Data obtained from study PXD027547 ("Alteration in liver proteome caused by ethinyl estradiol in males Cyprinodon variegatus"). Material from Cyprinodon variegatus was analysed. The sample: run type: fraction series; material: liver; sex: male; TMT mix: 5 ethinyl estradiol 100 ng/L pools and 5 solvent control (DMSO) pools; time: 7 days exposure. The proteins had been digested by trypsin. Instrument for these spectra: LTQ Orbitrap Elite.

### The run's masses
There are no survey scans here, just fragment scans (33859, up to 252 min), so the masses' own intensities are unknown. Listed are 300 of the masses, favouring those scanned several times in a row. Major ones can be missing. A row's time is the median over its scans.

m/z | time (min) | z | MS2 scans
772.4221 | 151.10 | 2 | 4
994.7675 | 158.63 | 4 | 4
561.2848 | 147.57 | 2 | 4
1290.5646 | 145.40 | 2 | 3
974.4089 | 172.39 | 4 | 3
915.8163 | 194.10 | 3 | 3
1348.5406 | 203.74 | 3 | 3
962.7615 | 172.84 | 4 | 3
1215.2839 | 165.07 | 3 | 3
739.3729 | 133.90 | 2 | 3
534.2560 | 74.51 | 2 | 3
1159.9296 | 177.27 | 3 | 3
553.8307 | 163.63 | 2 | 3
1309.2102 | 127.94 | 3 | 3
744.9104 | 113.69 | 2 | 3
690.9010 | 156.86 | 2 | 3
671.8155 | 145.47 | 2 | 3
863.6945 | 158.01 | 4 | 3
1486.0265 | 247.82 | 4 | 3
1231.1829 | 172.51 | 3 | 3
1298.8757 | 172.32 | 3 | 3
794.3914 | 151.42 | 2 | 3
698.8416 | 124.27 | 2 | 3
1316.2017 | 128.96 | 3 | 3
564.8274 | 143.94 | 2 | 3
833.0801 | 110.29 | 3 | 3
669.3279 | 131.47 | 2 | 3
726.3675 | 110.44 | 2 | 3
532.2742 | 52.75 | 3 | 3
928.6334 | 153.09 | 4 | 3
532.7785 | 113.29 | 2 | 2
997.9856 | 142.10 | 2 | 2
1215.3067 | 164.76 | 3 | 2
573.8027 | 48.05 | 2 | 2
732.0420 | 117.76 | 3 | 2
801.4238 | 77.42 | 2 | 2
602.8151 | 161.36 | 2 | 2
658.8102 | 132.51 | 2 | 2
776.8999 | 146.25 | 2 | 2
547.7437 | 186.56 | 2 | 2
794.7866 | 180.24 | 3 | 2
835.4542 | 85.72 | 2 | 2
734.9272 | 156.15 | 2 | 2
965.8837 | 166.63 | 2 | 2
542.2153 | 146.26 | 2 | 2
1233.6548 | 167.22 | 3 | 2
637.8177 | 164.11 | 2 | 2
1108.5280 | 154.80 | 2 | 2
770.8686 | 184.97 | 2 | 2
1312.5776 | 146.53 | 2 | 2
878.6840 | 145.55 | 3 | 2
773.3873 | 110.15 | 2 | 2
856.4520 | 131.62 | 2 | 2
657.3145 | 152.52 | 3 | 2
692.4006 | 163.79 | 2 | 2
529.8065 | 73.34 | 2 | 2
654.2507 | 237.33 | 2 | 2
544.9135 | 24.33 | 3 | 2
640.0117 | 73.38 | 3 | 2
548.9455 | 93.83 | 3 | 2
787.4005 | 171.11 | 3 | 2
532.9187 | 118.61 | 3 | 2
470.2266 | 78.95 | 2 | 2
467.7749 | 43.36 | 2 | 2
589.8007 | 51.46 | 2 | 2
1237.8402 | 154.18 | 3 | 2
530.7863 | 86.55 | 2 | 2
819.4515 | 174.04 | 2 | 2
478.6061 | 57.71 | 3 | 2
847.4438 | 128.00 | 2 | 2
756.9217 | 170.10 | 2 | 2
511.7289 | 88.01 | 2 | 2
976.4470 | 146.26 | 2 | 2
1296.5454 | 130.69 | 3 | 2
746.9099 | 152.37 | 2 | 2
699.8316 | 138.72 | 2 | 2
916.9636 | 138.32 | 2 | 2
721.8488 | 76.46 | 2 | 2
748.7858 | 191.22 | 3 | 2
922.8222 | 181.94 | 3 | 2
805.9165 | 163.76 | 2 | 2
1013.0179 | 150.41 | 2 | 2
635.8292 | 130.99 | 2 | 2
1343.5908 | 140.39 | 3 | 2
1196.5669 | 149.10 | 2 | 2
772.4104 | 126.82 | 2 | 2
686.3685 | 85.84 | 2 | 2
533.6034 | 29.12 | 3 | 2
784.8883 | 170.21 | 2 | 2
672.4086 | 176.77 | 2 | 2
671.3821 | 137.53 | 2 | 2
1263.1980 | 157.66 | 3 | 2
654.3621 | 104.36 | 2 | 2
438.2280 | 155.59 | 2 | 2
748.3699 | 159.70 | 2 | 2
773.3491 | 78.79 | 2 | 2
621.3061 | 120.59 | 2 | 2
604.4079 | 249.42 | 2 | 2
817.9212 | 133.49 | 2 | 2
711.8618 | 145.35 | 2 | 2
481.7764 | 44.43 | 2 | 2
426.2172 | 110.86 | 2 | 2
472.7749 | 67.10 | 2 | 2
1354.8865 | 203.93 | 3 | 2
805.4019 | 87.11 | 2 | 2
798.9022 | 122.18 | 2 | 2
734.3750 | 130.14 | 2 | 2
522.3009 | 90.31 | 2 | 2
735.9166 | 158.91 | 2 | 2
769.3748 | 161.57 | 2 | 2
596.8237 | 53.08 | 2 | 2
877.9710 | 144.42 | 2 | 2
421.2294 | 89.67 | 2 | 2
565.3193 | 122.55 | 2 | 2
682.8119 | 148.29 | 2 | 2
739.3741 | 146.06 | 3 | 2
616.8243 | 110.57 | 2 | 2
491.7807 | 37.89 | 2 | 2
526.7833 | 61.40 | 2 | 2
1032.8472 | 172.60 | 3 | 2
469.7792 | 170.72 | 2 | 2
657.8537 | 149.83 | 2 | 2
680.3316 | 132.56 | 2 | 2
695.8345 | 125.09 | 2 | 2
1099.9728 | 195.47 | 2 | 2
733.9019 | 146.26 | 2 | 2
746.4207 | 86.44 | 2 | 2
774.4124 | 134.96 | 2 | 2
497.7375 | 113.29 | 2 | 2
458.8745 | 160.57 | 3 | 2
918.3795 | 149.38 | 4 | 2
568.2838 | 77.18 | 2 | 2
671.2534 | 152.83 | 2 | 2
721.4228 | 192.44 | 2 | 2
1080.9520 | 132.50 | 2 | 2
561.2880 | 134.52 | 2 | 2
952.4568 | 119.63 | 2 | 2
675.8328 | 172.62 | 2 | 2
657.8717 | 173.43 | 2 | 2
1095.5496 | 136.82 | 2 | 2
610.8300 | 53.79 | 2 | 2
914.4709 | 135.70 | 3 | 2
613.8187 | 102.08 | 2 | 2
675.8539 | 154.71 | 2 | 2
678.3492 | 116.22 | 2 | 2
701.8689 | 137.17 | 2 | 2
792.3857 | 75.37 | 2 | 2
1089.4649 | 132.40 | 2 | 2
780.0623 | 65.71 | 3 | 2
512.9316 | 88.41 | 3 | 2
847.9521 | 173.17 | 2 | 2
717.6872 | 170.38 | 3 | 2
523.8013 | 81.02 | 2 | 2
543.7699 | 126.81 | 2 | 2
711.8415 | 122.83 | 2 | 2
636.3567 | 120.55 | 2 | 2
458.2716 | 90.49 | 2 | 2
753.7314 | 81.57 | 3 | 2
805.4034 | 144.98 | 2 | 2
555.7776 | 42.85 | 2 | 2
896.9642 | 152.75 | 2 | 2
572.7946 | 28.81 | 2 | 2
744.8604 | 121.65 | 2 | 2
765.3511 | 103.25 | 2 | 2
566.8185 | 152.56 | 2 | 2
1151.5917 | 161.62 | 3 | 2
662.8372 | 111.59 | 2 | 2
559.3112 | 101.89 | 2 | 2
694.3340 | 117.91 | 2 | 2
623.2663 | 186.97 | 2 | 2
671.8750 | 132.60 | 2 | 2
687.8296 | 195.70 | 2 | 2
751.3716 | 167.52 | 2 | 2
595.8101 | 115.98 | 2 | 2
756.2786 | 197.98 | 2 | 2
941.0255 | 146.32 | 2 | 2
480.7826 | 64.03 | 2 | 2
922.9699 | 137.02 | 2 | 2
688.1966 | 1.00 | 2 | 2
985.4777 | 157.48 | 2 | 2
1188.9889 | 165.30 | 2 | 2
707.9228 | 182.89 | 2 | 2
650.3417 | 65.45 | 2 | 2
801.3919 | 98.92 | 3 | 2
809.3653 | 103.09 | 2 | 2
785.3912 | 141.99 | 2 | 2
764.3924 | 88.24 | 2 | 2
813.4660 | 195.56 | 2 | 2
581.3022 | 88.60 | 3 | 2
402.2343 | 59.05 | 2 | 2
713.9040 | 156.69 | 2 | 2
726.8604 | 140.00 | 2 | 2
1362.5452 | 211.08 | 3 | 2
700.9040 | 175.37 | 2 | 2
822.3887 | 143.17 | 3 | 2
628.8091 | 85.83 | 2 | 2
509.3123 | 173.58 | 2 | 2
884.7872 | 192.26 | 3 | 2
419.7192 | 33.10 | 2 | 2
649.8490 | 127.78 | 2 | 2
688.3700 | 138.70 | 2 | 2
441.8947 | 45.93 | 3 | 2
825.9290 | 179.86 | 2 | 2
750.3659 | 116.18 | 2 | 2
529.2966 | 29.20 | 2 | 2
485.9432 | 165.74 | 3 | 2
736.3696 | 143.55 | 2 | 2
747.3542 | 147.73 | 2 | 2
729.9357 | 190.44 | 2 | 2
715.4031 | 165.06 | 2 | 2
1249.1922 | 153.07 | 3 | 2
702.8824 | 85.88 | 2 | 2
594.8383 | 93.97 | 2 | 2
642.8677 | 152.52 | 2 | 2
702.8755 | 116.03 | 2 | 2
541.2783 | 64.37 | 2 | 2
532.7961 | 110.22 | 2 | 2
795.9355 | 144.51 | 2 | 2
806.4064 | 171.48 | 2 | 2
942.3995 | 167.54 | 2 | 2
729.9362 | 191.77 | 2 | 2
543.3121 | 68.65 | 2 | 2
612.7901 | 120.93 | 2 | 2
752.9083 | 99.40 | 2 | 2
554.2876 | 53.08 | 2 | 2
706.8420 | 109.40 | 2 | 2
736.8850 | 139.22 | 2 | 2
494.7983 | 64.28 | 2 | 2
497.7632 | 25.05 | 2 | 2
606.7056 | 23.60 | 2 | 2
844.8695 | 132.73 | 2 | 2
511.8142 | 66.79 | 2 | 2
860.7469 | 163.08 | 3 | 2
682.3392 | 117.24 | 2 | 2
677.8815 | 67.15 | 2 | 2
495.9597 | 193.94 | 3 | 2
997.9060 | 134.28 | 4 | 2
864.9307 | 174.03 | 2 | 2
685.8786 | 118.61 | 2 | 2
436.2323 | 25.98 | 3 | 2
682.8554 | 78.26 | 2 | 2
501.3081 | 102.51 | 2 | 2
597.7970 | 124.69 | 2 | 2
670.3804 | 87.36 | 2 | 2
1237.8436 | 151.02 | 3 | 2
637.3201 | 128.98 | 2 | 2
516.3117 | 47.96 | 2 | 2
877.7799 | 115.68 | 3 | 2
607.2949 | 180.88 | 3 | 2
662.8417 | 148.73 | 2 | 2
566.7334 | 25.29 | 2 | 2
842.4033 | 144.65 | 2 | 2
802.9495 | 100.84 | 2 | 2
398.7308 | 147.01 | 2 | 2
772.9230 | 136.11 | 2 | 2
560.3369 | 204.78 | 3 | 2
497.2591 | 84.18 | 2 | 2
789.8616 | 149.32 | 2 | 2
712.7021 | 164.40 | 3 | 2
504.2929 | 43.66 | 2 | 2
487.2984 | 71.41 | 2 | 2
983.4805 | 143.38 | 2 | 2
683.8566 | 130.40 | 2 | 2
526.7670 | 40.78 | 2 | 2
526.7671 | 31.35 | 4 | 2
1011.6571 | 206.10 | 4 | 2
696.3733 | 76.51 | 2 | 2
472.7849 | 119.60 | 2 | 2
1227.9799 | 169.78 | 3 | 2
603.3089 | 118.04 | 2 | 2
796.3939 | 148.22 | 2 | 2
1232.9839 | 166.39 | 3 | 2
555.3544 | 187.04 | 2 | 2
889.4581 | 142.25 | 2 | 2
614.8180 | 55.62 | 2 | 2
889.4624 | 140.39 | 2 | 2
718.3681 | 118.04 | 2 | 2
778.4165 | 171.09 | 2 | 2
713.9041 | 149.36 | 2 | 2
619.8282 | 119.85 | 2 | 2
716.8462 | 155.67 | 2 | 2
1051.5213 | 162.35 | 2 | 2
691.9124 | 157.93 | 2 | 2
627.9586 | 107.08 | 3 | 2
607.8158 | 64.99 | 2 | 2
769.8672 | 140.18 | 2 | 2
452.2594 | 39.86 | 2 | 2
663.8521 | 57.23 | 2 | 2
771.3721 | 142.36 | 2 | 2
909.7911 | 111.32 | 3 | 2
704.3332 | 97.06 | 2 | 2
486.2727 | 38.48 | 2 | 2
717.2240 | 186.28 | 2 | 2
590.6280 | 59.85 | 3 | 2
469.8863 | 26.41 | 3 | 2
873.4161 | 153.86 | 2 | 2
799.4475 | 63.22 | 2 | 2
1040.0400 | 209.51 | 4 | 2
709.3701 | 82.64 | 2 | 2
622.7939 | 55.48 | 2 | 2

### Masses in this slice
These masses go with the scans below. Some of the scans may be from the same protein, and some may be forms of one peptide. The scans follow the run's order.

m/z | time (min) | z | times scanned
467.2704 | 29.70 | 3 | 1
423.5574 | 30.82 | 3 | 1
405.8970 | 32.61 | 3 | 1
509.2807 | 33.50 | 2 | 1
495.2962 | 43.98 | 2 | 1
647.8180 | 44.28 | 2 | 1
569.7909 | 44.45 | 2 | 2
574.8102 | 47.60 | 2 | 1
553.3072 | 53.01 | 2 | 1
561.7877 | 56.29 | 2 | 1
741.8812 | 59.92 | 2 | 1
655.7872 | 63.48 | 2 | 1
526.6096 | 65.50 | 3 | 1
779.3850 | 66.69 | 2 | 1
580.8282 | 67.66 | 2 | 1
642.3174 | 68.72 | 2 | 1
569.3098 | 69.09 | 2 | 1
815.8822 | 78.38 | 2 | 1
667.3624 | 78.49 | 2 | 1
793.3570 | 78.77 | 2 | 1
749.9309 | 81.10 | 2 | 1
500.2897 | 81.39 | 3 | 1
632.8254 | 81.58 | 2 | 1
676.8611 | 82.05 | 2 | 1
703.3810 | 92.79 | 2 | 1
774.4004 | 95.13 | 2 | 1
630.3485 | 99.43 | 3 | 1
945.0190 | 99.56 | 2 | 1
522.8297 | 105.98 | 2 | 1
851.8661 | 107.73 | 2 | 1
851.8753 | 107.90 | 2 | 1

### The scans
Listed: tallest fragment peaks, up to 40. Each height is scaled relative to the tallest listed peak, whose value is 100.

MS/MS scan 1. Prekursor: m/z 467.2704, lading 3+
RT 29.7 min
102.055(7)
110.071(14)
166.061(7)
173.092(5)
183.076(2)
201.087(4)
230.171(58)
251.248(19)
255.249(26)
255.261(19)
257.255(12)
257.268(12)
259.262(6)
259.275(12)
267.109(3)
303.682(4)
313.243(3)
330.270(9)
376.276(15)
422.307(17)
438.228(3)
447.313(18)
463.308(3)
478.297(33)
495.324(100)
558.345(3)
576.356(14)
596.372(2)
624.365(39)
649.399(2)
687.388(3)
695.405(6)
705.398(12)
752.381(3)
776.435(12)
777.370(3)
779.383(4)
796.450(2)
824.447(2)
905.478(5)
Peptide call: K[+229.1629]HEAEEAK[+229.1629]
ID confidence: 0.95
From: Proteasome subunit alpha type (A0A3Q2GBR2)
Fragment ions:
| m/z | ion |
|---|---|
| 376.276 | y1 +K[+229.1629] |
| 447.313 | y2 +A |
| 576.356 | y3 +E |
| 705.398 | y4 +E |
| 776.435 | y5 +A |
| 905.478 | y6 +E |
| 495.324 | b2 +K[+229.1629]H |
| 624.365 | b3 +E |
| 695.405 | b4 +A |
| 824.447 | b5 +E |
| 558.345 | y3-H2O |
| 687.388 | y4-H2O |
| 478.297 | b2-NH3 |
| 303.682 | b3-H2O 2+ |
| 330.270 | a1 |
| 596.372 | a3 |
| 796.450 | a5 |
| 173.092 | int. EA-CO |
| 183.076 | int. EA-H2O |
| 201.087 | int. EA |
| 267.109 | int. HE |
| 102.055 | immonium E |
| 110.071 | immonium H |
| 230.171 | whole tag |

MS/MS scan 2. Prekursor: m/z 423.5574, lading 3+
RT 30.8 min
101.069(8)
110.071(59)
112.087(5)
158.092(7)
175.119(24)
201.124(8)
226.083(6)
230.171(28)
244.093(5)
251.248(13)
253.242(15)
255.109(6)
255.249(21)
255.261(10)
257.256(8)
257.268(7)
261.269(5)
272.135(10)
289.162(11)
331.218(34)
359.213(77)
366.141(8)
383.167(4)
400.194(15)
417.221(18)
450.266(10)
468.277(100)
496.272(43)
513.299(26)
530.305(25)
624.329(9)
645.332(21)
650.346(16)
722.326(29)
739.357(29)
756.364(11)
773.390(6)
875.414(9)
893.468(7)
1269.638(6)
Peptide call: [+229.1629]-EHQDLQNR
ID confidence: 0.99
From: Endoplasmic reticulum transmembrane protein (A0A3Q2CSF8)
Fragment ions:
| m/z | ion |
|---|---|
| 175.119 | y1 +R |
| 289.162 | y2 +N |
| 417.221 | y3 +Q |
| 530.305 | y4 +L |
| 645.332 | y5 +D |
| 773.390 | y6 +Q |
| 359.213 | b1 +[+229.1629]-E |
| 496.272 | b2 +H |
| 624.329 | b3 +Q |
| 739.357 | b4 +D |
| 158.092 | y1-NH3 |
| 272.135 | y2-NH3 |
| 400.194 | y3-NH3 |
| 756.364 | y6-NH3 |
| 722.326 | b4-NH3 |
| 331.218 | a1 |
| 468.277 | a2 |
| 244.093 | int. QD |
| 110.071 | immonium H |
| 112.087 | immonium R-NH3 |
| 230.171 | whole tag |

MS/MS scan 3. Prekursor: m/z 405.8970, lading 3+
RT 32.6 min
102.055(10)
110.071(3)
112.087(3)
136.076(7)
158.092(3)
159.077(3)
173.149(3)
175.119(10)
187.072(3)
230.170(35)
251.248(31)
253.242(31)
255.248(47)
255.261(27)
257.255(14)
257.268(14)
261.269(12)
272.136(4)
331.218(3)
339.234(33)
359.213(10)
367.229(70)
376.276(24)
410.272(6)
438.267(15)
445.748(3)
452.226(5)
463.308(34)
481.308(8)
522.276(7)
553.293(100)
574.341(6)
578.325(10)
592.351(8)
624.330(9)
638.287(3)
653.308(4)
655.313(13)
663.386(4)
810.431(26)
Peptide call: [+229.1629]-HADAESK[+229.1629]
ID confidence: 0.99
From: Hypoxia up-regulated protein 1 (A0A3Q2FCG5)
Fragment ions:
| m/z | ion |
|---|---|
| 376.276 | y1 +K[+229.1629] |
| 463.308 | y2 +S |
| 592.351 | y3 +E |
| 663.386 | y4 +A |
| 367.229 | b1 +[+229.1629]-H |
| 438.267 | b2 +A |
| 553.293 | b3 +D |
| 624.330 | b4 +A |
| 574.341 | y3-H2O |
| 339.234 | a1 |
| 410.272 | a2 |
| 159.077 | int. AD-CO |
| 187.072 | int. AD |
| 102.055 | immonium E |
| 110.071 | immonium H |
| 230.170 | whole tag |

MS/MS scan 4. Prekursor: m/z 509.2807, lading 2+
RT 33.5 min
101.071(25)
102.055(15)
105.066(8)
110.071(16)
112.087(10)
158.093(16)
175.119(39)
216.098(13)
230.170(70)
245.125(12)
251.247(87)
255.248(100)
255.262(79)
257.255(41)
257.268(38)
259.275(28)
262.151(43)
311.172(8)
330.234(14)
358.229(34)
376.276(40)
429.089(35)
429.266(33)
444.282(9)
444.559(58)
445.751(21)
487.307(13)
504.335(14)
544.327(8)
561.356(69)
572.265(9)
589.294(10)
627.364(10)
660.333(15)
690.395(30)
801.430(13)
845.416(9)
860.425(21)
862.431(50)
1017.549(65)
Peptide call: [+229.1629]-QAPTESR
ID confidence: 0.80
From: Oxysterol-binding protein (A0A3Q2EFC2), if the peptide is right
Fragment ions:
| m/z | ion |
|---|---|
| 175.119 | y1 +R |
| 262.151 | y2 +S |
| 589.294 | y5 +PTE |
| 660.333 | y6 +A |
| 358.229 | b1 +[+229.1629]-Q |
| 429.266 | b2 +A |
| 627.364 | b4 +PT |
| 158.093 | y1-NH3 |
| 245.125 | y2-NH3 |
| 572.265 | y5-NH3 |
| 330.234 | a1 |
| 1017.549 | prec |
| 101.071 | immonium Q |
| 102.055 | immonium E |
| 112.087 | immonium R-NH3 |
| 230.170 | whole tag |

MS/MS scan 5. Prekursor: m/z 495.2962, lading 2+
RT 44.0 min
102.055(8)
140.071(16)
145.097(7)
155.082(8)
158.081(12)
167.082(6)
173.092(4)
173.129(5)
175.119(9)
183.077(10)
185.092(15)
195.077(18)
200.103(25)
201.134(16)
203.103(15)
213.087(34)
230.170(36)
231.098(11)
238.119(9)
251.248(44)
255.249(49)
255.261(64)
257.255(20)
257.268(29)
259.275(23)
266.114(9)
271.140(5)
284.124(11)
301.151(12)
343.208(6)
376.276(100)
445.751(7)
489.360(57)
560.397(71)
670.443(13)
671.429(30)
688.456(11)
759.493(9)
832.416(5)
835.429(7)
Peptide call: ETAQAIK[+229.1629]
ID confidence: 0.85
Next best: ETAQALK[+229.1629] (confidence 0.15)
From: Large ribosomal subunit protein uL22 (A0A3Q2DDY3)
Fragment ions for the leading candidate:
| m/z | ion |
|---|---|
| 376.276 | y1 +K[+229.1629] |
| 489.360 | y2 +I |
| 560.397 | y3 +A |
| 688.456 | y4 +Q |
| 759.493 | y5 +A |
| 231.098 | b2 +ET |
| 670.443 | y4-H2O |
| 671.429 | y4-NH3 |
| 213.087 | b2-H2O |
| 284.124 | b3-H2O |
| 102.055 | a1 |
| 203.103 | a2 |
| 145.097 | int. TA-CO |
| 155.082 | int. TA-H2O |
| 173.092 | int. TA |
| 200.103 | int. AQ |
| 271.140 | int. AQA |
| 301.151 | int. TAQ |
| 230.170 | whole tag |

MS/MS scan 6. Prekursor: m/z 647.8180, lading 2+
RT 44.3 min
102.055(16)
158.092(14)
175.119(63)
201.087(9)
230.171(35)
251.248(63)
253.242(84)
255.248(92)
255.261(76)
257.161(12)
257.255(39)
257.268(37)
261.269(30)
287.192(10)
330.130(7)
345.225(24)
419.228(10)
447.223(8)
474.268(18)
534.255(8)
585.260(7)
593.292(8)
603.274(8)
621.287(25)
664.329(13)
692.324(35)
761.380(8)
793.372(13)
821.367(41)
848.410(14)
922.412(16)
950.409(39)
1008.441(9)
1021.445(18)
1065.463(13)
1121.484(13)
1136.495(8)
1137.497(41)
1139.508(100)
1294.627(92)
Peptide call: [+229.1629]-GC[+57.0215]SSAEEAVR
ID confidence: 0.99
From: Ketimine reductase mu-crystallin (A0A3Q2G1J1)
Fragment ions:
| m/z | ion |
|---|---|
| 175.119 | y1 +R |
| 345.225 | y3 +AV |
| 474.268 | y4 +E |
| 761.380 | y7 +SAE |
| 848.410 | y8 +S |
| 1008.441 | y9 +C[+57.0215] |
| 287.192 | b1 +[+229.1629]-G |
| 447.223 | b2 +C[+57.0215] |
| 534.255 | b3 +S |
| 621.287 | b4 +S |
| 692.324 | b5 +A |
| 821.367 | b6 +E |
| 950.409 | b7 +E |
| 1021.445 | b8 +A |
| 158.092 | y1-NH3 |
| 257.161 | y2-NH3 |
| 603.274 | b4-H2O |
| 419.228 | a2 |
| 593.292 | a4 |
| 664.329 | a5 |
| 793.372 | a6 |
| 922.412 | a7 |
| 1294.627 | prec |
| 330.130 | int. AEE |
| 102.055 | immonium E |
| 230.171 | whole tag |

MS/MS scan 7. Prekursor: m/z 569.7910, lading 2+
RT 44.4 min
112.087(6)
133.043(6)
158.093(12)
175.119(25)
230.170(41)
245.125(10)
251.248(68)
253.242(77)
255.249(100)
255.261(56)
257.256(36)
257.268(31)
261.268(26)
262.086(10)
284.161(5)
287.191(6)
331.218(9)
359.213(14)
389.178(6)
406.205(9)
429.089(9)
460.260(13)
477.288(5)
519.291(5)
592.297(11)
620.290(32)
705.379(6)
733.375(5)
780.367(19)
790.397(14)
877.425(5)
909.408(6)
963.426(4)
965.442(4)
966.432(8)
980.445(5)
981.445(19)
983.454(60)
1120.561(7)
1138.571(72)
Peptide call: [+229.1629]-ETC[+57.0215]IGSSR
ID confidence: 0.99
From: Coatomer subunit beta' (A0A3Q2EGM5)
Fragment ions:
| m/z | ion |
|---|---|
| 175.119 | y1 +R |
| 406.205 | y4 +GSS |
| 519.291 | y5 +I |
| 780.367 | y7 +TC[+57.0215] |
| 359.213 | b1 +[+229.1629]-E |
| 460.260 | b2 +T |
| 620.290 | b3 +C[+57.0215] |
| 733.375 | b4 +I |
| 790.397 | b5 +G |
| 877.425 | b6 +S |
| 158.093 | y1-NH3 |
| 245.125 | y2-NH3 |
| 389.178 | y4-NH3 |
| 331.218 | a1 |
| 592.297 | a3 |
| 705.379 | a4 |
| 1138.571 | prec |
| 112.087 | immonium R-NH3 |
| 133.043 | immonium C(cam) |
| 230.170 | whole tag |

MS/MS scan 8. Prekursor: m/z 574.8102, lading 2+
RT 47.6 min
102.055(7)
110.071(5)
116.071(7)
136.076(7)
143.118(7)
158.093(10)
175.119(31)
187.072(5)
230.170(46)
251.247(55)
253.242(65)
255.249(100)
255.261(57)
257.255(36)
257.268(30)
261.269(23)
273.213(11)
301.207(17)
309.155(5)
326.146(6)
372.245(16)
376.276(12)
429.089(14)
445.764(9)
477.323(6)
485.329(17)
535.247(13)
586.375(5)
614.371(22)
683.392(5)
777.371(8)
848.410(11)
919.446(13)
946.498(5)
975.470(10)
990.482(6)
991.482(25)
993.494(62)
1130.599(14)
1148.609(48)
Peptide call: [+229.1629]-AALESSGER
ID confidence: 0.99
From: Spermatogenesis associated 20 (A0A3Q2C6R7)
Fragment ions:
| m/z | ion |
|---|---|
| 175.119 | y1 +R |
| 535.247 | y5 |
| 777.371 | y7 +LE |
| 848.410 | y8 +A |
| 301.207 | b1 +[+229.1629]-A |
| 372.245 | b2 +A |
| 485.329 | b3 +L |
| 614.371 | b4 +E |
| 158.093 | y1-NH3 |
| 683.392 | b5-H2O |
| 273.213 | a1 |
| 586.375 | a4 |
| 1148.609 | prec |
| 102.055 | immonium E |
| 230.170 | whole tag |

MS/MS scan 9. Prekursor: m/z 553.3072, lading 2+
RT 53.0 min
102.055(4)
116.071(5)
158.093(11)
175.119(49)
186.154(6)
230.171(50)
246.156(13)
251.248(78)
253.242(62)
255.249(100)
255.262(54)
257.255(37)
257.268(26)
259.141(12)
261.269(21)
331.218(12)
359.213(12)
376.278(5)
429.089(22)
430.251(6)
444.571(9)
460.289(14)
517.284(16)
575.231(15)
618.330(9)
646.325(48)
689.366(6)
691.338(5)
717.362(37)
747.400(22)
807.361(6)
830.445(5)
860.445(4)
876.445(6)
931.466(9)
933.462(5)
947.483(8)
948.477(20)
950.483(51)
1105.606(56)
Peptide call: [+229.1629]-EASEALTR
ID confidence: 0.90
From: Twinfilin-1 (A0A3Q2CA76)
Fragment ions:
| m/z | ion |
|---|---|
| 175.119 | y1 +R |
| 460.289 | y4 +ALT |
| 747.400 | y7 +ASE |
| 359.213 | b1 +[+229.1629]-E |
| 430.251 | b2 +A |
| 517.284 | b3 +S |
| 646.325 | b4 +E |
| 717.362 | b5 +A |
| 830.445 | b6 +L |
| 158.093 | y1-NH3 |
| 259.141 | y2-NH3 |
| 331.218 | a1 |
| 618.330 | a4 |
| 689.366 | a5 |
| 1105.606 | prec |
| 102.055 | immonium E |
| 230.171 | whole tag |

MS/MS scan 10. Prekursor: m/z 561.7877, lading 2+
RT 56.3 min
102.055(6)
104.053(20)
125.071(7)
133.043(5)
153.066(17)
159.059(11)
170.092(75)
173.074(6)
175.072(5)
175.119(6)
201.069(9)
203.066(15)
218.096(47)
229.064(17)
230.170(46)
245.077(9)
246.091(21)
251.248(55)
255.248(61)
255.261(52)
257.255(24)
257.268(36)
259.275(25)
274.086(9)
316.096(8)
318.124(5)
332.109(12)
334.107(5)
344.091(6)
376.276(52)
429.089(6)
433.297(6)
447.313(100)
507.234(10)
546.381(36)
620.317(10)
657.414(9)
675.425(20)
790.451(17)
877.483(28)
Peptide call: NMSDEVAK[+229.1629]
ID confidence: 0.99
From: ATP synthase-coupling factor 6, mitochondrial (A0A3Q2EEA9)
Fragment ions:
| m/z | ion |
|---|---|
| 376.276 | y1 +K[+229.1629] |
| 447.313 | y2 +A |
| 546.381 | y3 +V |
| 675.425 | y4 +E |
| 790.451 | y5 +D |
| 877.483 | y6 +S |
| 246.091 | b2 +NM |
| 657.414 | y4-H2O |
| 229.064 | b2-NH3 |
| 316.096 | b3-NH3 |
| 218.096 | a2 |
| 175.072 | int. SD-CO |
| 203.066 | int. SD |
| 245.077 | int. DE |
| 332.109 | int. SDE |
| 334.107 | int. MSD |
| 102.055 | immonium E |
| 104.053 | immonium M |
| 230.170 | whole tag |

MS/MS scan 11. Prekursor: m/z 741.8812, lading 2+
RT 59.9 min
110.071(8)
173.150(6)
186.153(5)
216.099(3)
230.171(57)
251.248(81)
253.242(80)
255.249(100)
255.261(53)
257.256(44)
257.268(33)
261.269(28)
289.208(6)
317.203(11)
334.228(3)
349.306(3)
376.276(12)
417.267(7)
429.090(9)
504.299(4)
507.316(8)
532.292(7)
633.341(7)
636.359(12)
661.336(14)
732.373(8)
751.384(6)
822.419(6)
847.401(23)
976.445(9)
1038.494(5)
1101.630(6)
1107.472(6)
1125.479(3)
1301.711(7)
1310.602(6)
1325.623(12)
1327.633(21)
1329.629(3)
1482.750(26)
Peptide call: [+229.1629]-SQSEADEMK[+229.1629]
ID confidence: 0.99
From: Endoplasmic reticulum transmembrane protein (A0A3Q2CSF8)
Fragment ions:
| m/z | ion |
|---|---|
| 376.276 | y1 +K[+229.1629] |
| 507.316 | y2 +M |
| 636.359 | y3 +E |
| 751.384 | y4 +D |
| 822.419 | y5 +A |
| 1038.494 | y7 +SE |
| 317.203 | b1 +[+229.1629]-S |
| 532.292 | b3 +QS |
| 661.336 | b4 +E |
| 732.373 | b5 +A |
| 847.401 | b6 +D |
| 976.445 | b7 +E |
| 1107.472 | b8 +M |
| 289.208 | a1 |
| 417.267 | a2 |
| 504.299 | a3 |
| 633.341 | a4 |
| 1482.750 | prec |
| 230.171 | whole tag |

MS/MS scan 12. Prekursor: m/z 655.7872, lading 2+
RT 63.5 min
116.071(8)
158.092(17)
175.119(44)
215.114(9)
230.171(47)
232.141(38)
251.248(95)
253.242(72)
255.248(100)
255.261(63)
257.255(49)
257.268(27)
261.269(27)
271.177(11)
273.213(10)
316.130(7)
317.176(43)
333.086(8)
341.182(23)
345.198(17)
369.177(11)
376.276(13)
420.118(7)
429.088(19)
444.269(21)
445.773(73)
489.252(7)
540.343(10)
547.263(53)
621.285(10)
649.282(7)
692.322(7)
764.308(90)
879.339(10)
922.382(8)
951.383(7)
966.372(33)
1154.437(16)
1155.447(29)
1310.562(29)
Peptide call: [+229.1629]-DSGC[+57.0215]DWEGR
ID confidence: 0.99
From: NEDD8-activating enzyme E1 catalytic subunit (A0A3Q2CD86)
Fragment ions:
| m/z | ion |
|---|---|
| 175.119 | y1 +R |
| 232.141 | y2 +G |
| 547.263 | y4 +WE |
| 879.339 | y7 +GC[+57.0215]D |
| 966.372 | y8 +S |
| 345.198 | b1 +[+229.1629]-D |
| 489.252 | b3 +SG |
| 649.282 | b4 +C[+57.0215] |
| 764.308 | b5 +D |
| 158.092 | y1-NH3 |
| 215.114 | y2-NH3 |
| 621.285 | a4 |
| 1310.562 | prec |
| 333.086 | int. GC[+57.0215]D |
| 420.118 | int. SGC[+57.0215]D |
| 230.171 | whole tag |

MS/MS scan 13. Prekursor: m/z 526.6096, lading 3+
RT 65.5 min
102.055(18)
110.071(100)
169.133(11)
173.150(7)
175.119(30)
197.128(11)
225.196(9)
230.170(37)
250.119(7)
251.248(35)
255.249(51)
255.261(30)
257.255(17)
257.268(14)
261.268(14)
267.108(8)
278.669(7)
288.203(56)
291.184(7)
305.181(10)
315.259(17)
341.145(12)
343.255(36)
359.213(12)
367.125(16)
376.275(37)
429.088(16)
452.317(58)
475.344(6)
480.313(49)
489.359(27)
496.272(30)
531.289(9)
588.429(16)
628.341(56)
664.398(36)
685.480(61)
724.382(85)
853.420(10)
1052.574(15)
Peptide call: [+229.1629]-LHEDEPPQDLR
ID confidence: 0.99
From: Eukaryotic translation initiation factor 2A (A0A3Q2C732)
Fragment ions:
| m/z | ion |
|---|---|
| 175.119 | y1 +R |
| 288.203 | y2 +L |
| 531.289 | y4 +QD |
| 628.341 | y5 +P |
| 343.255 | b1 +[+229.1629]-L |
| 480.313 | b2 +H |
| 305.181 | b3 2+ +E |
| 724.382 | b4 +D |
| 853.420 | b5 +E |
| 315.259 | a1 |
| 452.317 | a2 |
| 267.108 | int. HE |
| 341.145 | int. PQD |
| 102.055 | immonium E |
| 110.071 | immonium H |
| 230.170 | whole tag |

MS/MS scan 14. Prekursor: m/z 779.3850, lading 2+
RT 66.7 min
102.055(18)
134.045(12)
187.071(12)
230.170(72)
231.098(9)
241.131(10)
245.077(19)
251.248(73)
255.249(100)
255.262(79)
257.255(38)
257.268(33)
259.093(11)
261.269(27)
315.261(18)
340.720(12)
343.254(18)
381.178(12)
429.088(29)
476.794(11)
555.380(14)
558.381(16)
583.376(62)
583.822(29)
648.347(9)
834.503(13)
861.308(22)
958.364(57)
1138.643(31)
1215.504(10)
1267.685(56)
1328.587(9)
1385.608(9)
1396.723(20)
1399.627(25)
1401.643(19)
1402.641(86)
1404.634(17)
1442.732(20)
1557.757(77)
Peptide call: [+229.1629]-ITRPPGEGEEED
ID confidence: 0.90
From: Twinfilin-1 (A0A3Q2CA76)
Fragment ions:
| m/z | ion |
|---|---|
| 134.045 | y1 +D |
| 861.308 | y8 |
| 958.364 | y9 +P |
| 1215.504 | y11 +TR |
| 343.254 | b1 +[+229.1629]-I |
| 583.822 | b9 2+ |
| 648.347 | b10 2+ +E |
| 245.077 | y2-H2O |
| 583.376 | b3-NH3 |
| 834.503 | b6-NH3 |
| 315.261 | a1 |
| 1557.757 | prec |
| 381.178 | int. PPGE |
| 102.055 | immonium E |
| 230.170 | whole tag |

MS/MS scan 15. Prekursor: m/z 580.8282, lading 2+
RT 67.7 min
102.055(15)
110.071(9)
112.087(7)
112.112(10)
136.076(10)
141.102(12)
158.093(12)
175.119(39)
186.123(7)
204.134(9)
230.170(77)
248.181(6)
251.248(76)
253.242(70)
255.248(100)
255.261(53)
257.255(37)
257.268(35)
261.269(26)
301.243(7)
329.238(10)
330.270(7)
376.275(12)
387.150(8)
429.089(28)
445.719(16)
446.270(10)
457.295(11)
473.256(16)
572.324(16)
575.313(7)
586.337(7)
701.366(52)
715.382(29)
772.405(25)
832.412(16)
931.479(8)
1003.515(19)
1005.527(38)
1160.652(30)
Peptide call: [+229.1629]-VQEELSAR
ID confidence: 0.75
From: Ubiquitin-conjugating enzyme E2 J2 (A0A3Q2CXW9), if the peptide is right
Fragment ions:
| m/z | ion |
|---|---|
| 175.119 | y1 +R |
| 446.270 | y4 +LSA |
| 575.313 | y5 +E |
| 832.412 | y7 +QE |
| 329.238 | b1 +[+229.1629]-V |
| 457.295 | b2 +Q |
| 586.337 | b3 +E |
| 715.382 | b4 +E |
| 158.093 | y1-NH3 |
| 301.243 | a1 |
| 102.055 | immonium E |
| 112.087 | immonium R-NH3 |
| 230.170 | whole tag |

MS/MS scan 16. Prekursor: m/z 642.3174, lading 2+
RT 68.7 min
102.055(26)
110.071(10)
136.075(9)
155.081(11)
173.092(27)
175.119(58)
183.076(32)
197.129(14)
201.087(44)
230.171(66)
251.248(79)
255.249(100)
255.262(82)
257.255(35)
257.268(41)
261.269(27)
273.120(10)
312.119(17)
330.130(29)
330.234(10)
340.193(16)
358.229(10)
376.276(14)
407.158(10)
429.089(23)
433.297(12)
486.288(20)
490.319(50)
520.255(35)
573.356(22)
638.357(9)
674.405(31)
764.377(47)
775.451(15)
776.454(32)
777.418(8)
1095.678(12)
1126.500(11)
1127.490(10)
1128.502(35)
Peptide call: [+229.1629]-QQYDMVDR
ID confidence: 0.55
From: Non-POU domain containing, octamer-binding (A0A3Q2CCZ7), if the peptide is right
Fragment ions:
| m/z | ion |
|---|---|
| 175.119 | y1 +R |
| 520.255 | y4 +MVD |
| 358.229 | b1 +[+229.1629]-Q |
| 486.288 | b2 +Q |
| 764.377 | b4 +YD |
| 273.120 | y2-NH3 |
| 330.234 | a1 |
| 136.075 | immonium Y |
| 230.171 | whole tag |

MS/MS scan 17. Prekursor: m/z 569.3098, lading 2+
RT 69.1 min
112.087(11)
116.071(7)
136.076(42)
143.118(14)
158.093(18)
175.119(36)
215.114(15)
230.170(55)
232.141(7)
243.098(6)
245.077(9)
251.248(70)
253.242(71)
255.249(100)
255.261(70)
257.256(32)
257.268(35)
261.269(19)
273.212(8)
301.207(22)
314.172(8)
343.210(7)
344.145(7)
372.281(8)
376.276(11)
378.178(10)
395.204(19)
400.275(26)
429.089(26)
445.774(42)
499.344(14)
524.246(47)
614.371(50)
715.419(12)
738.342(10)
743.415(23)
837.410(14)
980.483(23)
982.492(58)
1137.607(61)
Peptide call: [+229.1629]-AVVDEYGR
ID confidence: 0.99
From: Nucleoporin 210 (A0A3Q2GIV8)
Fragment ions:
| m/z | ion |
|---|---|
| 175.119 | y1 +R |
| 232.141 | y2 +G |
| 395.204 | y3 +Y |
| 524.246 | y4 +E |
| 738.342 | y6 +VD |
| 837.410 | y7 +V |
| 301.207 | b1 +[+229.1629]-A |
| 400.275 | b2 +V |
| 499.344 | b3 +V |
| 614.371 | b4 +D |
| 743.415 | b5 +E |
| 158.093 | y1-NH3 |
| 215.114 | y2-NH3 |
| 378.178 | y3-NH3 |
| 273.212 | a1 |
| 372.281 | a2 |
| 715.419 | a5 |
| 1137.607 | prec |
| 314.172 | int. VVD |
| 344.145 | int. VDE |
| 112.087 | immonium R-NH3 |
| 136.076 | immonium Y |
| 230.170 | whole tag |

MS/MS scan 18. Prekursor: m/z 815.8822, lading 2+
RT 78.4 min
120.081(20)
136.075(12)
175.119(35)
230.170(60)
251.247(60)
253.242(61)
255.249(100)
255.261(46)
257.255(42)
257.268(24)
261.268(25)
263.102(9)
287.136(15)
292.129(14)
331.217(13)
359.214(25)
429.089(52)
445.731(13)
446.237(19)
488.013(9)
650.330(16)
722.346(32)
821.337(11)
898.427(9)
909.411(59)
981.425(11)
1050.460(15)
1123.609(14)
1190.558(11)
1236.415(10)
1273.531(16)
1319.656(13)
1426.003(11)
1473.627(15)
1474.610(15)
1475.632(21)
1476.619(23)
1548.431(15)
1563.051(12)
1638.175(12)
Peptide call: [+229.1629]-EYQSGDFEAAER
ID confidence: 0.90
From: UDP-N-acetylglucosamine--peptide N-acetylglucosaminyltransferase 110 kDa subunit (A0A3Q2EJC5)
Fragment ions:
| m/z | ion |
|---|---|
| 175.119 | y1 +R |
| 446.237 | y4 +AAE |
| 722.346 | y6 +FE |
| 981.425 | y9 +SGD |
| 359.214 | b1 +[+229.1629]-E |
| 650.330 | b3 +YQ |
| 909.411 | b6 +SGD |
| 287.136 | y2-NH3 |
| 331.217 | a1 |
| 120.081 | immonium F |
| 136.075 | immonium Y |
| 230.170 | whole tag |

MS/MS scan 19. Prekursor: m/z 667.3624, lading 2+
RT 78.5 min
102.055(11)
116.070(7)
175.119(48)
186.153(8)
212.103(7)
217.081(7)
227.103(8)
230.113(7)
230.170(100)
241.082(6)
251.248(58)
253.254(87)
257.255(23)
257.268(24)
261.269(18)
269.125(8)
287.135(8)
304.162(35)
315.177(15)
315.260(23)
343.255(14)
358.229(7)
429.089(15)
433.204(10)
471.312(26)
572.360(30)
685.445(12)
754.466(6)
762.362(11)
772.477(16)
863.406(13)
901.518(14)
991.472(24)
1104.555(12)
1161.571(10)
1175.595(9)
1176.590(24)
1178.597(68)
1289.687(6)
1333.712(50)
Peptide call: [+229.1629]-IQTLSEEER
ID confidence: 0.99
From: Pterin-4-alpha-carbinolamine dehydratase (A0A3Q2CG52)
Fragment ions:
| m/z | ion |
|---|---|
| 175.119 | y1 +R |
| 304.162 | y2 +E |
| 433.204 | y3 +E |
| 762.362 | y6 +LSE |
| 863.406 | y7 +T |
| 991.472 | y8 +Q |
| 343.255 | b1 +[+229.1629]-I |
| 471.312 | b2 +Q |
| 572.360 | b3 +T |
| 685.445 | b4 +L |
| 772.477 | b5 +S |
| 901.518 | b6 +E |
| 287.135 | y2-NH3 |
| 754.466 | b5-H2O |
| 315.260 | a1 |
| 1333.712 | prec |
| 102.055 | immonium E |
| 230.170 | whole tag |

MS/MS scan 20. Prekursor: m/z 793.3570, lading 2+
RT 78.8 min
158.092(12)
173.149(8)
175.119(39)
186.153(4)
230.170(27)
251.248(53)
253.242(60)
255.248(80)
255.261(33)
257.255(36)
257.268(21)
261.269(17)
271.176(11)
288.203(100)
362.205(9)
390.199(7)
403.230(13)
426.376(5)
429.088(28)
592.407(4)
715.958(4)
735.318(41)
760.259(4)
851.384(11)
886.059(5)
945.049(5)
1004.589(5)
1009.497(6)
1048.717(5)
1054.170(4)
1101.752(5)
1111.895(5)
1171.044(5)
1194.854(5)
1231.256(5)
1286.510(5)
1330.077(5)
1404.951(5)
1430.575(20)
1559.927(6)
Peptide call: [+229.1629]-C[+57.0215]TEDMTTDDLR
ID confidence: 0.99
From: TAR DNA-binding protein 43 (A0A3Q2DT66)
Fragment ions:
| m/z | ion |
|---|---|
| 175.119 | y1 +R |
| 288.203 | y2 +L |
| 403.230 | y3 +D |
| 851.384 | y7 |
| 390.199 | b1 +[+229.1629]-C[+57.0215] |
| 735.318 | b4 +TED |
| 158.092 | y1-NH3 |
| 271.176 | y2-NH3 |
| 362.205 | a1 |
| 230.170 | whole tag |

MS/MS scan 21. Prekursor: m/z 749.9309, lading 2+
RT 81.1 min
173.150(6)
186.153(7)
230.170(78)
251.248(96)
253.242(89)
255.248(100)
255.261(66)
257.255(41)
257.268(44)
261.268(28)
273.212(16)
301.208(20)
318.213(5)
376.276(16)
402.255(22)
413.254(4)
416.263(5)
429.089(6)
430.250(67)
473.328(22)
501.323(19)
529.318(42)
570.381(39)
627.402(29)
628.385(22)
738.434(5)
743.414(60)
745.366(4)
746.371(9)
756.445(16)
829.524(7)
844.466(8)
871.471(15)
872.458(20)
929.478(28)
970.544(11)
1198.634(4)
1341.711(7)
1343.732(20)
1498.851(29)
Peptide call: [+229.1629]-AEVVDEGPPK[+229.1629]
ID confidence: 0.99
From: peptidylprolyl isomerase (A0A3Q2E8D5)
Fragment ions:
| m/z | ion |
|---|---|
| 376.276 | y1 +K[+229.1629] |
| 473.328 | y2 +P |
| 570.381 | y3 +P |
| 627.402 | y4 +G |
| 756.445 | y5 +E |
| 871.471 | y6 +D |
| 970.544 | y7 +V |
| 301.208 | b1 +[+229.1629]-A |
| 430.250 | b2 +E |
| 529.318 | b3 +V |
| 628.385 | b4 +V |
| 743.414 | b5 +D |
| 872.458 | b6 +E |
| 929.478 | b7 +G |
| 738.434 | y5-H2O |
| 273.212 | a1 |
| 402.255 | a2 |
| 501.323 | a3 |
| 844.466 | a6 |
| 1498.851 | prec |
| 230.170 | whole tag |

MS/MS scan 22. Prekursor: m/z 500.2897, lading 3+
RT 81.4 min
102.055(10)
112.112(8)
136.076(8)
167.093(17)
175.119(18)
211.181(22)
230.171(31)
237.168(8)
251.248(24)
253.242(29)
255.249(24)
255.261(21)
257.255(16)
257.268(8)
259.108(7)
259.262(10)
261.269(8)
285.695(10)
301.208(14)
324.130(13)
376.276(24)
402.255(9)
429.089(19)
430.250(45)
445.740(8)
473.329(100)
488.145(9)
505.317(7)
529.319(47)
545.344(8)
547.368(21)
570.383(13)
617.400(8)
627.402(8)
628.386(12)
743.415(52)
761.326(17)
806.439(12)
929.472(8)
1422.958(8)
Same neutral mass as scan 21, at another charge and at about the same time. The peaks in common include that scan's b3, b4, b5, b7, y1, y2, y3 and y4.
Peptide call: [+229.1629]-AEVVDEGPPK[+229.1629]
ID confidence: 0.99
From: peptidylprolyl isomerase (A0A3Q2E8D5)
Fragment ions:
| m/z | ion |
|---|---|
| 376.276 | y1 +K[+229.1629] |
| 473.329 | y2 +P |
| 237.168 | y2 2+ |
| 570.383 | y3 +P |
| 285.695 | y3 2+ |
| 627.402 | y4 +G |
| 301.208 | b1 +[+229.1629]-A |
| 430.250 | b2 +E |
| 529.319 | b3 +V |
| 628.386 | b4 +V |
| 743.415 | b5 +D |
| 929.472 | b7 +EG |
| 402.255 | a2 |
| 102.055 | immonium E |
| 230.171 | whole tag |

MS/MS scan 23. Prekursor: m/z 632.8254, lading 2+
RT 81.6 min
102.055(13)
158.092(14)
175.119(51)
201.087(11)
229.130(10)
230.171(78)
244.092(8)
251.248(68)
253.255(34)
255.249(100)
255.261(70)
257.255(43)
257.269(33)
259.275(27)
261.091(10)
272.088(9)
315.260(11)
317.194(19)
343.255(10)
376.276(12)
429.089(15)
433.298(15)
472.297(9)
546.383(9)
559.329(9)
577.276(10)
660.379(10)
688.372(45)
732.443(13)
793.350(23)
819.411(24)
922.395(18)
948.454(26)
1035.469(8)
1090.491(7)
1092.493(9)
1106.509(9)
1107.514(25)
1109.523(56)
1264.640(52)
Peptide call: [+229.1629]-LESEMEAAR
ID confidence: 0.99
From: Non-POU domain containing, octamer-binding (A0A3Q2CCZ7)
Fragment ions:
| m/z | ion |
|---|---|
| 175.119 | y1 +R |
| 317.194 | y3 +AA |
| 577.276 | y5 +ME |
| 793.350 | y7 +SE |
| 922.395 | y8 +E |
| 343.255 | b1 +[+229.1629]-L |
| 472.297 | b2 +E |
| 559.329 | b3 +S |
| 688.372 | b4 +E |
| 819.411 | b5 +M |
| 948.454 | b6 +E |
| 158.092 | y1-NH3 |
| 229.130 | y2-NH3 |
| 315.260 | a1 |
| 660.379 | a4 |
| 1264.640 | prec |
| 102.055 | immonium E |
| 230.171 | whole tag |

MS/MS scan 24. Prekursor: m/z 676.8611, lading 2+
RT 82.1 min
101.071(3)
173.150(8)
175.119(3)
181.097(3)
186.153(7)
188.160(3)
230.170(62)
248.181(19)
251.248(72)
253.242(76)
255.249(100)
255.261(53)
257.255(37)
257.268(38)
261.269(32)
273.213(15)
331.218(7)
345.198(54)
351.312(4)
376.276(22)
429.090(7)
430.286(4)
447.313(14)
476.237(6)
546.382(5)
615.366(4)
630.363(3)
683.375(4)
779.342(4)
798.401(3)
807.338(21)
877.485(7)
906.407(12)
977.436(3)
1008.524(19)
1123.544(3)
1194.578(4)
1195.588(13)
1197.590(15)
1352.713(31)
Against scan 10, the neutral mass is about 230.15 Da heavier. The peaks in common include that scan's y1, y2, y3 and y6. Moved by the same mass: scan 10's b2 to 476.237.
Peptide call: [+229.1629]-N[+0.9840]MSDEVAK[+229.1629]
ID confidence: 0.99
From: ATP synthase-coupling factor 6, mitochondrial (A0A3Q2EEA9)
Fragment ions:
| m/z | ion |
|---|---|
| 376.276 | y1 +K[+229.1629] |
| 447.313 | y2 +A |
| 546.382 | y3 +V |
| 877.485 | y6 +SDE |
| 1008.524 | y7 +M |
| 345.198 | b1 +[+229.1629]-N[+0.9840] |
| 476.237 | b2 +M |
| 807.338 | b5 +SDE |
| 906.407 | b6 +V |
| 977.436 | b7 +A |
| 430.286 | y2-NH3 |
| 779.342 | a5 |
| 1352.713 | prec |
| 230.170 | whole tag |

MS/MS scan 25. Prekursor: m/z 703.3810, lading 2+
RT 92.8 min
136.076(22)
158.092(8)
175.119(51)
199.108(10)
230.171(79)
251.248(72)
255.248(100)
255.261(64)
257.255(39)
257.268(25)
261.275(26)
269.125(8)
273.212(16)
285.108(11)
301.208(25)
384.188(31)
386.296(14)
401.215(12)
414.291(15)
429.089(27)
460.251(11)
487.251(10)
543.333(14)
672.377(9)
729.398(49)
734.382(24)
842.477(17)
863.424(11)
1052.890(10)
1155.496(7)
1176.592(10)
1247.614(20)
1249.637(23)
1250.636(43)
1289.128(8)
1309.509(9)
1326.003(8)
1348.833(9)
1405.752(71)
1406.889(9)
Peptide call: [+229.1629]-AIEEGIYPER
ID confidence: 0.99
From: Phosphatidylinositol 4-kinase type 2 (A0A3Q2D729)
Fragment ions:
| m/z | ion |
|---|---|
| 175.119 | y1 +R |
| 401.215 | y3 +PE |
| 734.382 | y6 +GIY |
| 863.424 | y7 +E |
| 301.208 | b1 +[+229.1629]-A |
| 414.291 | b2 +I |
| 543.333 | b3 +E |
| 672.377 | b4 +E |
| 729.398 | b5 +G |
| 842.477 | b6 +I |
| 158.092 | y1-NH3 |
| 384.188 | y3-NH3 |
| 273.212 | a1 |
| 386.296 | a2 |
| 1405.752 | prec |
| 136.076 | immonium Y |
| 230.171 | whole tag |

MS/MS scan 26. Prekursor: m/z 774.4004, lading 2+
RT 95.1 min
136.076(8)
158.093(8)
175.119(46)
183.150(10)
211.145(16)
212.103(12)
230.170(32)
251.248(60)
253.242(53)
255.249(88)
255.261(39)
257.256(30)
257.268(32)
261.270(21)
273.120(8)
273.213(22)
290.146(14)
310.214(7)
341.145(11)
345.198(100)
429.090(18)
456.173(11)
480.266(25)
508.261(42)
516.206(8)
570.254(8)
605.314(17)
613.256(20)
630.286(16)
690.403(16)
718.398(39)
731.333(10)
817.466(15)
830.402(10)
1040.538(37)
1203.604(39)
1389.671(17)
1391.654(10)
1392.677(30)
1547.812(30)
Peptide call: [+229.1629]-DYPLVTPNEDR
ID confidence: 0.99
From: Coatomer subunit beta' (A0A3Q2EGM5)
Fragment ions:
| m/z | ion |
|---|---|
| 175.119 | y1 +R |
| 290.146 | y2 +D |
| 630.286 | y5 +PNE |
| 731.333 | y6 +T |
| 830.402 | y7 +V |
| 1040.538 | y9 +PL |
| 1203.604 | y10 +Y |
| 345.198 | b1 +[+229.1629]-D |
| 508.261 | b2 +Y |
| 605.314 | b3 +P |
| 718.398 | b4 +L |
| 817.466 | b5 +V |
| 158.093 | y1-NH3 |
| 273.120 | y2-NH3 |
| 516.206 | y4-NH3 |
| 613.256 | y5-NH3 |
| 480.266 | a2 |
| 690.403 | a4 |
| 183.150 | int. PL-CO |
| 211.145 | int. PL |
| 212.103 | int. PN |
| 310.214 | int. PLV |
| 341.145 | int. PNE |
| 456.173 | int. PNED |
| 136.076 | immonium Y |
| 230.170 | whole tag |

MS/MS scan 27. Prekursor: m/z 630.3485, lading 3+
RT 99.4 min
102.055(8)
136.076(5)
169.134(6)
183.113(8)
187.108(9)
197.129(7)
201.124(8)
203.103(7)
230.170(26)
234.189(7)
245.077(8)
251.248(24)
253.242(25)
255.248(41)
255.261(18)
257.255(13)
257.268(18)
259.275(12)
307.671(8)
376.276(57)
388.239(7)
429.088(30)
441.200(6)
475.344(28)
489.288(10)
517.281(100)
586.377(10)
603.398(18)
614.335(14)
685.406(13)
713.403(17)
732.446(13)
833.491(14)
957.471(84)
Peptide call: [+229.1629]-GTEPVEDVTEQVK[+229.1629]
ID confidence: 0.99
From: peptidylprolyl isomerase (A0A3Q2E8D5)
Fragment ions:
| m/z | ion |
|---|---|
| 376.276 | y1 +K[+229.1629] |
| 475.344 | y2 +V |
| 603.398 | y3 +Q |
| 732.446 | y4 +E |
| 833.491 | y5 +T |
| 388.239 | b2 +[+229.1629]-GT |
| 517.281 | b3 +E |
| 614.335 | b4 +P |
| 713.403 | b5 +V |
| 957.471 | b7 +ED |
| 586.377 | y3-NH3 |
| 489.288 | a3 |
| 685.406 | a5 |
| 169.134 | int. PV-CO |
| 183.113 | int. VT-H2O |
| 197.129 | int. PV |
| 201.124 | int. VT |
| 245.077 | int. ED |
| 441.200 | int. PVED |
| 102.055 | immonium E |
| 230.170 | whole tag |

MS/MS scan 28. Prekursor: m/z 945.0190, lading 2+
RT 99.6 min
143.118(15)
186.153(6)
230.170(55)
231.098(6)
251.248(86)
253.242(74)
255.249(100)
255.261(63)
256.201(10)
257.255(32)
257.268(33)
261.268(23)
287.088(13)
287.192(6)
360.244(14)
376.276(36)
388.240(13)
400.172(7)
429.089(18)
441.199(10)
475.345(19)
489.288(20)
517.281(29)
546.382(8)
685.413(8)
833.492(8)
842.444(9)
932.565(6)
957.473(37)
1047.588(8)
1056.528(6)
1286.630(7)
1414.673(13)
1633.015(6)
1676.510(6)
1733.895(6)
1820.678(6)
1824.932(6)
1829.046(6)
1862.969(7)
The same neutral mass as scan 27, at another charge and at about the same time. The peaks in common include that scan's b2, b3, b7, y1, y2 and y5.
Peptide call: [+229.1629]-GTEPVEDVTEQVK[+229.1629]
ID confidence: 0.99
From: peptidylprolyl isomerase (A0A3Q2E8D5)
Fragment ions:
| m/z | ion |
|---|---|
| 376.276 | y1 +K[+229.1629] |
| 475.345 | y2 +V |
| 833.492 | y5 +TEQ |
| 932.565 | y6 +V |
| 1047.588 | y7 +D |
| 287.192 | b1 +[+229.1629]-G |
| 388.240 | b2 +T |
| 517.281 | b3 +E |
| 842.444 | b6 +PVE |
| 957.473 | b7 +D |
| 1286.630 | b10 +VTE |
| 360.244 | a2 |
| 489.288 | a3 |
| 441.199 | int. PVED |
| 230.170 | whole tag |

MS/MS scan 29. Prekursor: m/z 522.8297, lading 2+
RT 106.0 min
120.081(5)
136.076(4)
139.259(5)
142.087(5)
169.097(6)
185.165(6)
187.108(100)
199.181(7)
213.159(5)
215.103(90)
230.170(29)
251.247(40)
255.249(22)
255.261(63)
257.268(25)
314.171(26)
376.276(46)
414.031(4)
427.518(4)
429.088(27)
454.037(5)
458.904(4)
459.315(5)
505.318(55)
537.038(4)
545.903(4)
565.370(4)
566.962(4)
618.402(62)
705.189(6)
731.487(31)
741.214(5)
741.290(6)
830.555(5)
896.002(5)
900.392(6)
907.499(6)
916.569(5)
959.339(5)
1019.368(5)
Peptide call: [+42.0106]-ALSLLEK[+229.1629]
ID confidence: 0.95
From: Fatty acid amide hydrolase 2b (A0A3Q2D1K6)
Fragment ions:
| m/z | ion |
|---|---|
| 376.276 | y1 +K[+229.1629] |
| 505.318 | y2 +E |
| 618.402 | y3 +L |
| 731.487 | y4 +L |
| 314.171 | b3 +[+42.0106]-ALS |
| 230.170 | whole tag |

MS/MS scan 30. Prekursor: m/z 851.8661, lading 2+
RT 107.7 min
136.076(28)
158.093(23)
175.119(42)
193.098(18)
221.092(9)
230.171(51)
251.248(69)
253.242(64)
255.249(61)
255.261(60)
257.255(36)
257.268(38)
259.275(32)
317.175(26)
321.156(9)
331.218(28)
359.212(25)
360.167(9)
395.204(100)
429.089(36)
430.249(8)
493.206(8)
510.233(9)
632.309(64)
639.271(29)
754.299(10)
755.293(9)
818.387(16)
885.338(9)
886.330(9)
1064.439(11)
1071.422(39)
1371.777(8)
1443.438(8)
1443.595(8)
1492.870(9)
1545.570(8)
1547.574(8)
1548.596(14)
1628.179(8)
Peptide call: [+229.1629]-EASDWMDEDGYR
ID confidence: 0.99
From: Hypoxia up-regulated protein 1 (A0A3Q2FCG5)
Fragment ions:
| m/z | ion |
|---|---|
| 175.119 | y1 +R |
| 395.204 | y3 +GY |
| 510.233 | y4 +D |
| 639.271 | y5 +E |
| 754.299 | y6 +D |
| 885.338 | y7 +M |
| 1071.422 | y8 +W |
| 359.212 | b1 +[+229.1629]-E |
| 430.249 | b2 +A |
| 632.309 | b4 +SD |
| 818.387 | b5 +W |
| 158.093 | y1-NH3 |
| 321.156 | y2-NH3 |
| 493.206 | y4-NH3 |
| 331.218 | a1 |
| 193.098 | int. GY-CO |
| 221.092 | int. GY |
| 136.076 | immonium Y |
| 230.171 | whole tag |

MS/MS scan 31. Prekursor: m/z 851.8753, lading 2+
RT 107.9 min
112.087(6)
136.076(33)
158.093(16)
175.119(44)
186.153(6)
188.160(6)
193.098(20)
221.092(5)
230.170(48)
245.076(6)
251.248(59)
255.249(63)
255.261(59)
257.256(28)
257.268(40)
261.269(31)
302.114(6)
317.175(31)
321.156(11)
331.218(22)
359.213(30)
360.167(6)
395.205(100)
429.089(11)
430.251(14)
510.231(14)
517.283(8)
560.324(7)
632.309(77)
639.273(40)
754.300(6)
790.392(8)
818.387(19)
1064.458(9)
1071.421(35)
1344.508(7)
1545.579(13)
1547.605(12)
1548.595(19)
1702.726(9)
The same precursor as scan 30 and at about the same time. Shared peaks include that scan's b4, b5, y1, y3, y4, y5, y6 and y8.
Peptide call: [+229.1629]-EASDWMDEDGYR
ID confidence: 0.90
From: Hypoxia up-regulated protein 1 (A0A3Q2FCG5)
Fragment ions:
| m/z | ion |
|---|---|
| 175.119 | y1 +R |
| 395.205 | y3 +GY |
| 510.231 | y4 +D |
| 639.273 | y5 +E |
| 754.300 | y6 +D |
| 1071.421 | y8 +WM |
| 1344.508 | y11 +ASD |
| 359.213 | b1 +[+229.1629]-E |
| 430.251 | b2 +A |
| 517.283 | b3 +S |
| 632.309 | b4 +D |
| 818.387 | b5 +W |
| 1064.458 | b7 +MD |
| 158.093 | y1-NH3 |
| 321.156 | y2-NH3 |
| 331.218 | a1 |
| 790.392 | a5 |
| 1702.726 | prec |
| 193.098 | int. GY-CO |
| 221.092 | int. GY |
| 245.076 | int. DE |
| 302.114 | int. DW |
| 112.087 | immonium R-NH3 |
| 136.076 | immonium Y |
| 230.170 | whole tag |

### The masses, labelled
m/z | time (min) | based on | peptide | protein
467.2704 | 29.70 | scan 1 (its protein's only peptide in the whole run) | K[+229.1629]HEAEEAK[+229.1629] | Proteasome subunit alpha type (A0A3Q2GBR2) (rests on one peptide)
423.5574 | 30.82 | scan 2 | [+229.1629]-EHQDLQNR | Endoplasmic reticulum transmembrane protein (A0A3Q2CSF8)
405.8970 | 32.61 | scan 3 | [+229.1629]-HADAESK[+229.1629] | Hypoxia up-regulated protein 1 (A0A3Q2FCG5)
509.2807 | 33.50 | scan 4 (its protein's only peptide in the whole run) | [+229.1629]-QAPTESR (uncertain) | Oxysterol-binding protein (A0A3Q2EFC2), if the peptide is right (rests on one peptide)
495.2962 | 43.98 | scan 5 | ETAQAIK[+229.1629] | Large ribosomal subunit protein uL22 (A0A3Q2DDY3)
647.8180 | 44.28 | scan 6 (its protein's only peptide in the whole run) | [+229.1629]-GC[+57.0215]SSAEEAVR | Ketimine reductase mu-crystallin (A0A3Q2G1J1) (rests on one peptide)
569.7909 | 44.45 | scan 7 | [+229.1629]-ETC[+57.0215]IGSSR | Coatomer subunit beta' (A0A3Q2EGM5)
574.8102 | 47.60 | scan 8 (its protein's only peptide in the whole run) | [+229.1629]-AALESSGER | Spermatogenesis associated 20 (A0A3Q2C6R7) (rests on one peptide)
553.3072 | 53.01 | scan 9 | [+229.1629]-EASEALTR | Twinfilin-1 (A0A3Q2CA76)
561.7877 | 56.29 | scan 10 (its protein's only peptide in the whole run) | NMSDEVAK[+229.1629] | ATP synthase-coupling factor 6, mitochondrial (A0A3Q2EEA9) (rests on one peptide)
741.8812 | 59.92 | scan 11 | [+229.1629]-SQSEADEMK[+229.1629] | Endoplasmic reticulum transmembrane protein (A0A3Q2CSF8)
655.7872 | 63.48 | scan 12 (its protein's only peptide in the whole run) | [+229.1629]-DSGC[+57.0215]DWEGR | NEDD8-activating enzyme E1 catalytic subunit (A0A3Q2CD86) (rests on one peptide)
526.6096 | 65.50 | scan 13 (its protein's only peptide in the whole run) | [+229.1629]-LHEDEPPQDLR | Eukaryotic translation initiation factor 2A (A0A3Q2C732) (rests on one peptide)
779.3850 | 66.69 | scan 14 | [+229.1629]-ITRPPGEGEEED | Twinfilin-1 (A0A3Q2CA76)
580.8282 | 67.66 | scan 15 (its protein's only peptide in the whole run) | [+229.1629]-VQEELSAR (uncertain) | Ubiquitin-conjugating enzyme E2 J2 (A0A3Q2CXW9), if the peptide is right (rests on one peptide)
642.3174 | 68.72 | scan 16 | [+229.1629]-QQYDMVDR (uncertain) | Non-POU domain containing, octamer-binding (A0A3Q2CCZ7), if the peptide is right
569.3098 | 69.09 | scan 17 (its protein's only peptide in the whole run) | [+229.1629]-AVVDEYGR | Nucleoporin 210 (A0A3Q2GIV8) (rests on one peptide)
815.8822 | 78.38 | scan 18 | [+229.1629]-EYQSGDFEAAER | UDP-N-acetylglucosamine--peptide N-acetylglucosaminyltransferase 110 kDa subunit (A0A3Q2EJC5)
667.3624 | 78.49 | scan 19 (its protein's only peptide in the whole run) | [+229.1629]-IQTLSEEER | Pterin-4-alpha-carbinolamine dehydratase (A0A3Q2CG52) (rests on one peptide)
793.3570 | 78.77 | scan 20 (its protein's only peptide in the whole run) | [+229.1629]-C[+57.0215]TEDMTTDDLR | TAR DNA-binding protein 43 (A0A3Q2DT66) (rests on one peptide)
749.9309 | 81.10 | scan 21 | [+229.1629]-AEVVDEGPPK[+229.1629] | peptidylprolyl isomerase (A0A3Q2E8D5)
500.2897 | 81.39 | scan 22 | [+229.1629]-AEVVDEGPPK[+229.1629] | peptidylprolyl isomerase (A0A3Q2E8D5)
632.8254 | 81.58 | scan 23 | [+229.1629]-LESEMEAAR | Non-POU domain containing, octamer-binding (A0A3Q2CCZ7)
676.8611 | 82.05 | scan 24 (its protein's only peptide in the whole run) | [+229.1629]-N[+0.9840]MSDEVAK[+229.1629] | ATP synthase-coupling factor 6, mitochondrial (A0A3Q2EEA9) (rests on one peptide)
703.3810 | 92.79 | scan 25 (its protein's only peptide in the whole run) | [+229.1629]-AIEEGIYPER | Phosphatidylinositol 4-kinase type 2 (A0A3Q2D729) (rests on one peptide)
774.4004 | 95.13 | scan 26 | [+229.1629]-DYPLVTPNEDR | Coatomer subunit beta' (A0A3Q2EGM5)
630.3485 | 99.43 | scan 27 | [+229.1629]-GTEPVEDVTEQVK[+229.1629] | peptidylprolyl isomerase (A0A3Q2E8D5)
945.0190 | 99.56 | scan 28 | [+229.1629]-GTEPVEDVTEQVK[+229.1629] | peptidylprolyl isomerase (A0A3Q2E8D5)
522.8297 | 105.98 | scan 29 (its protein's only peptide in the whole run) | [+42.0106]-ALSLLEK[+229.1629] | Fatty acid amide hydrolase 2b (A0A3Q2D1K6) (rests on one peptide)
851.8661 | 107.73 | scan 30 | [+229.1629]-EASDWMDEDGYR | Hypoxia up-regulated protein 1 (A0A3Q2FCG5)
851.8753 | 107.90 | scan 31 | [+229.1629]-EASDWMDEDGYR | Hypoxia up-regulated protein 1 (A0A3Q2FCG5)

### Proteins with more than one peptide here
- Scans 2 and 11: 2 peptides of Endoplasmic reticulum transmembrane protein (A0A3Q2CSF8). These scans cover residues 198-206 and 222-229 of its 238 residues.
- Scans 3, 30 and 31: 2 peptides of Hypoxia up-regulated protein 1 (A0A3Q2FCG5). These scans cover residues 508-514 and 717-728 of its 952 residues.
- Scans 7 and 26: 2 peptides of Coatomer subunit beta' (A0A3Q2EGM5). These scans cover residues 813-820 and 824-834 of its 934 residues.
- Scans 9 and 14: 2 peptides of Twinfilin-1 (A0A3Q2CA76). These scans cover residues 186-193 and 339-350 of its 350 residues.
- Scans 21, 22, 27 and 28: 2 peptides of peptidylprolyl isomerase (A0A3Q2E8D5). These scans cover residues 73-85 and 98-107 of its 221 residues.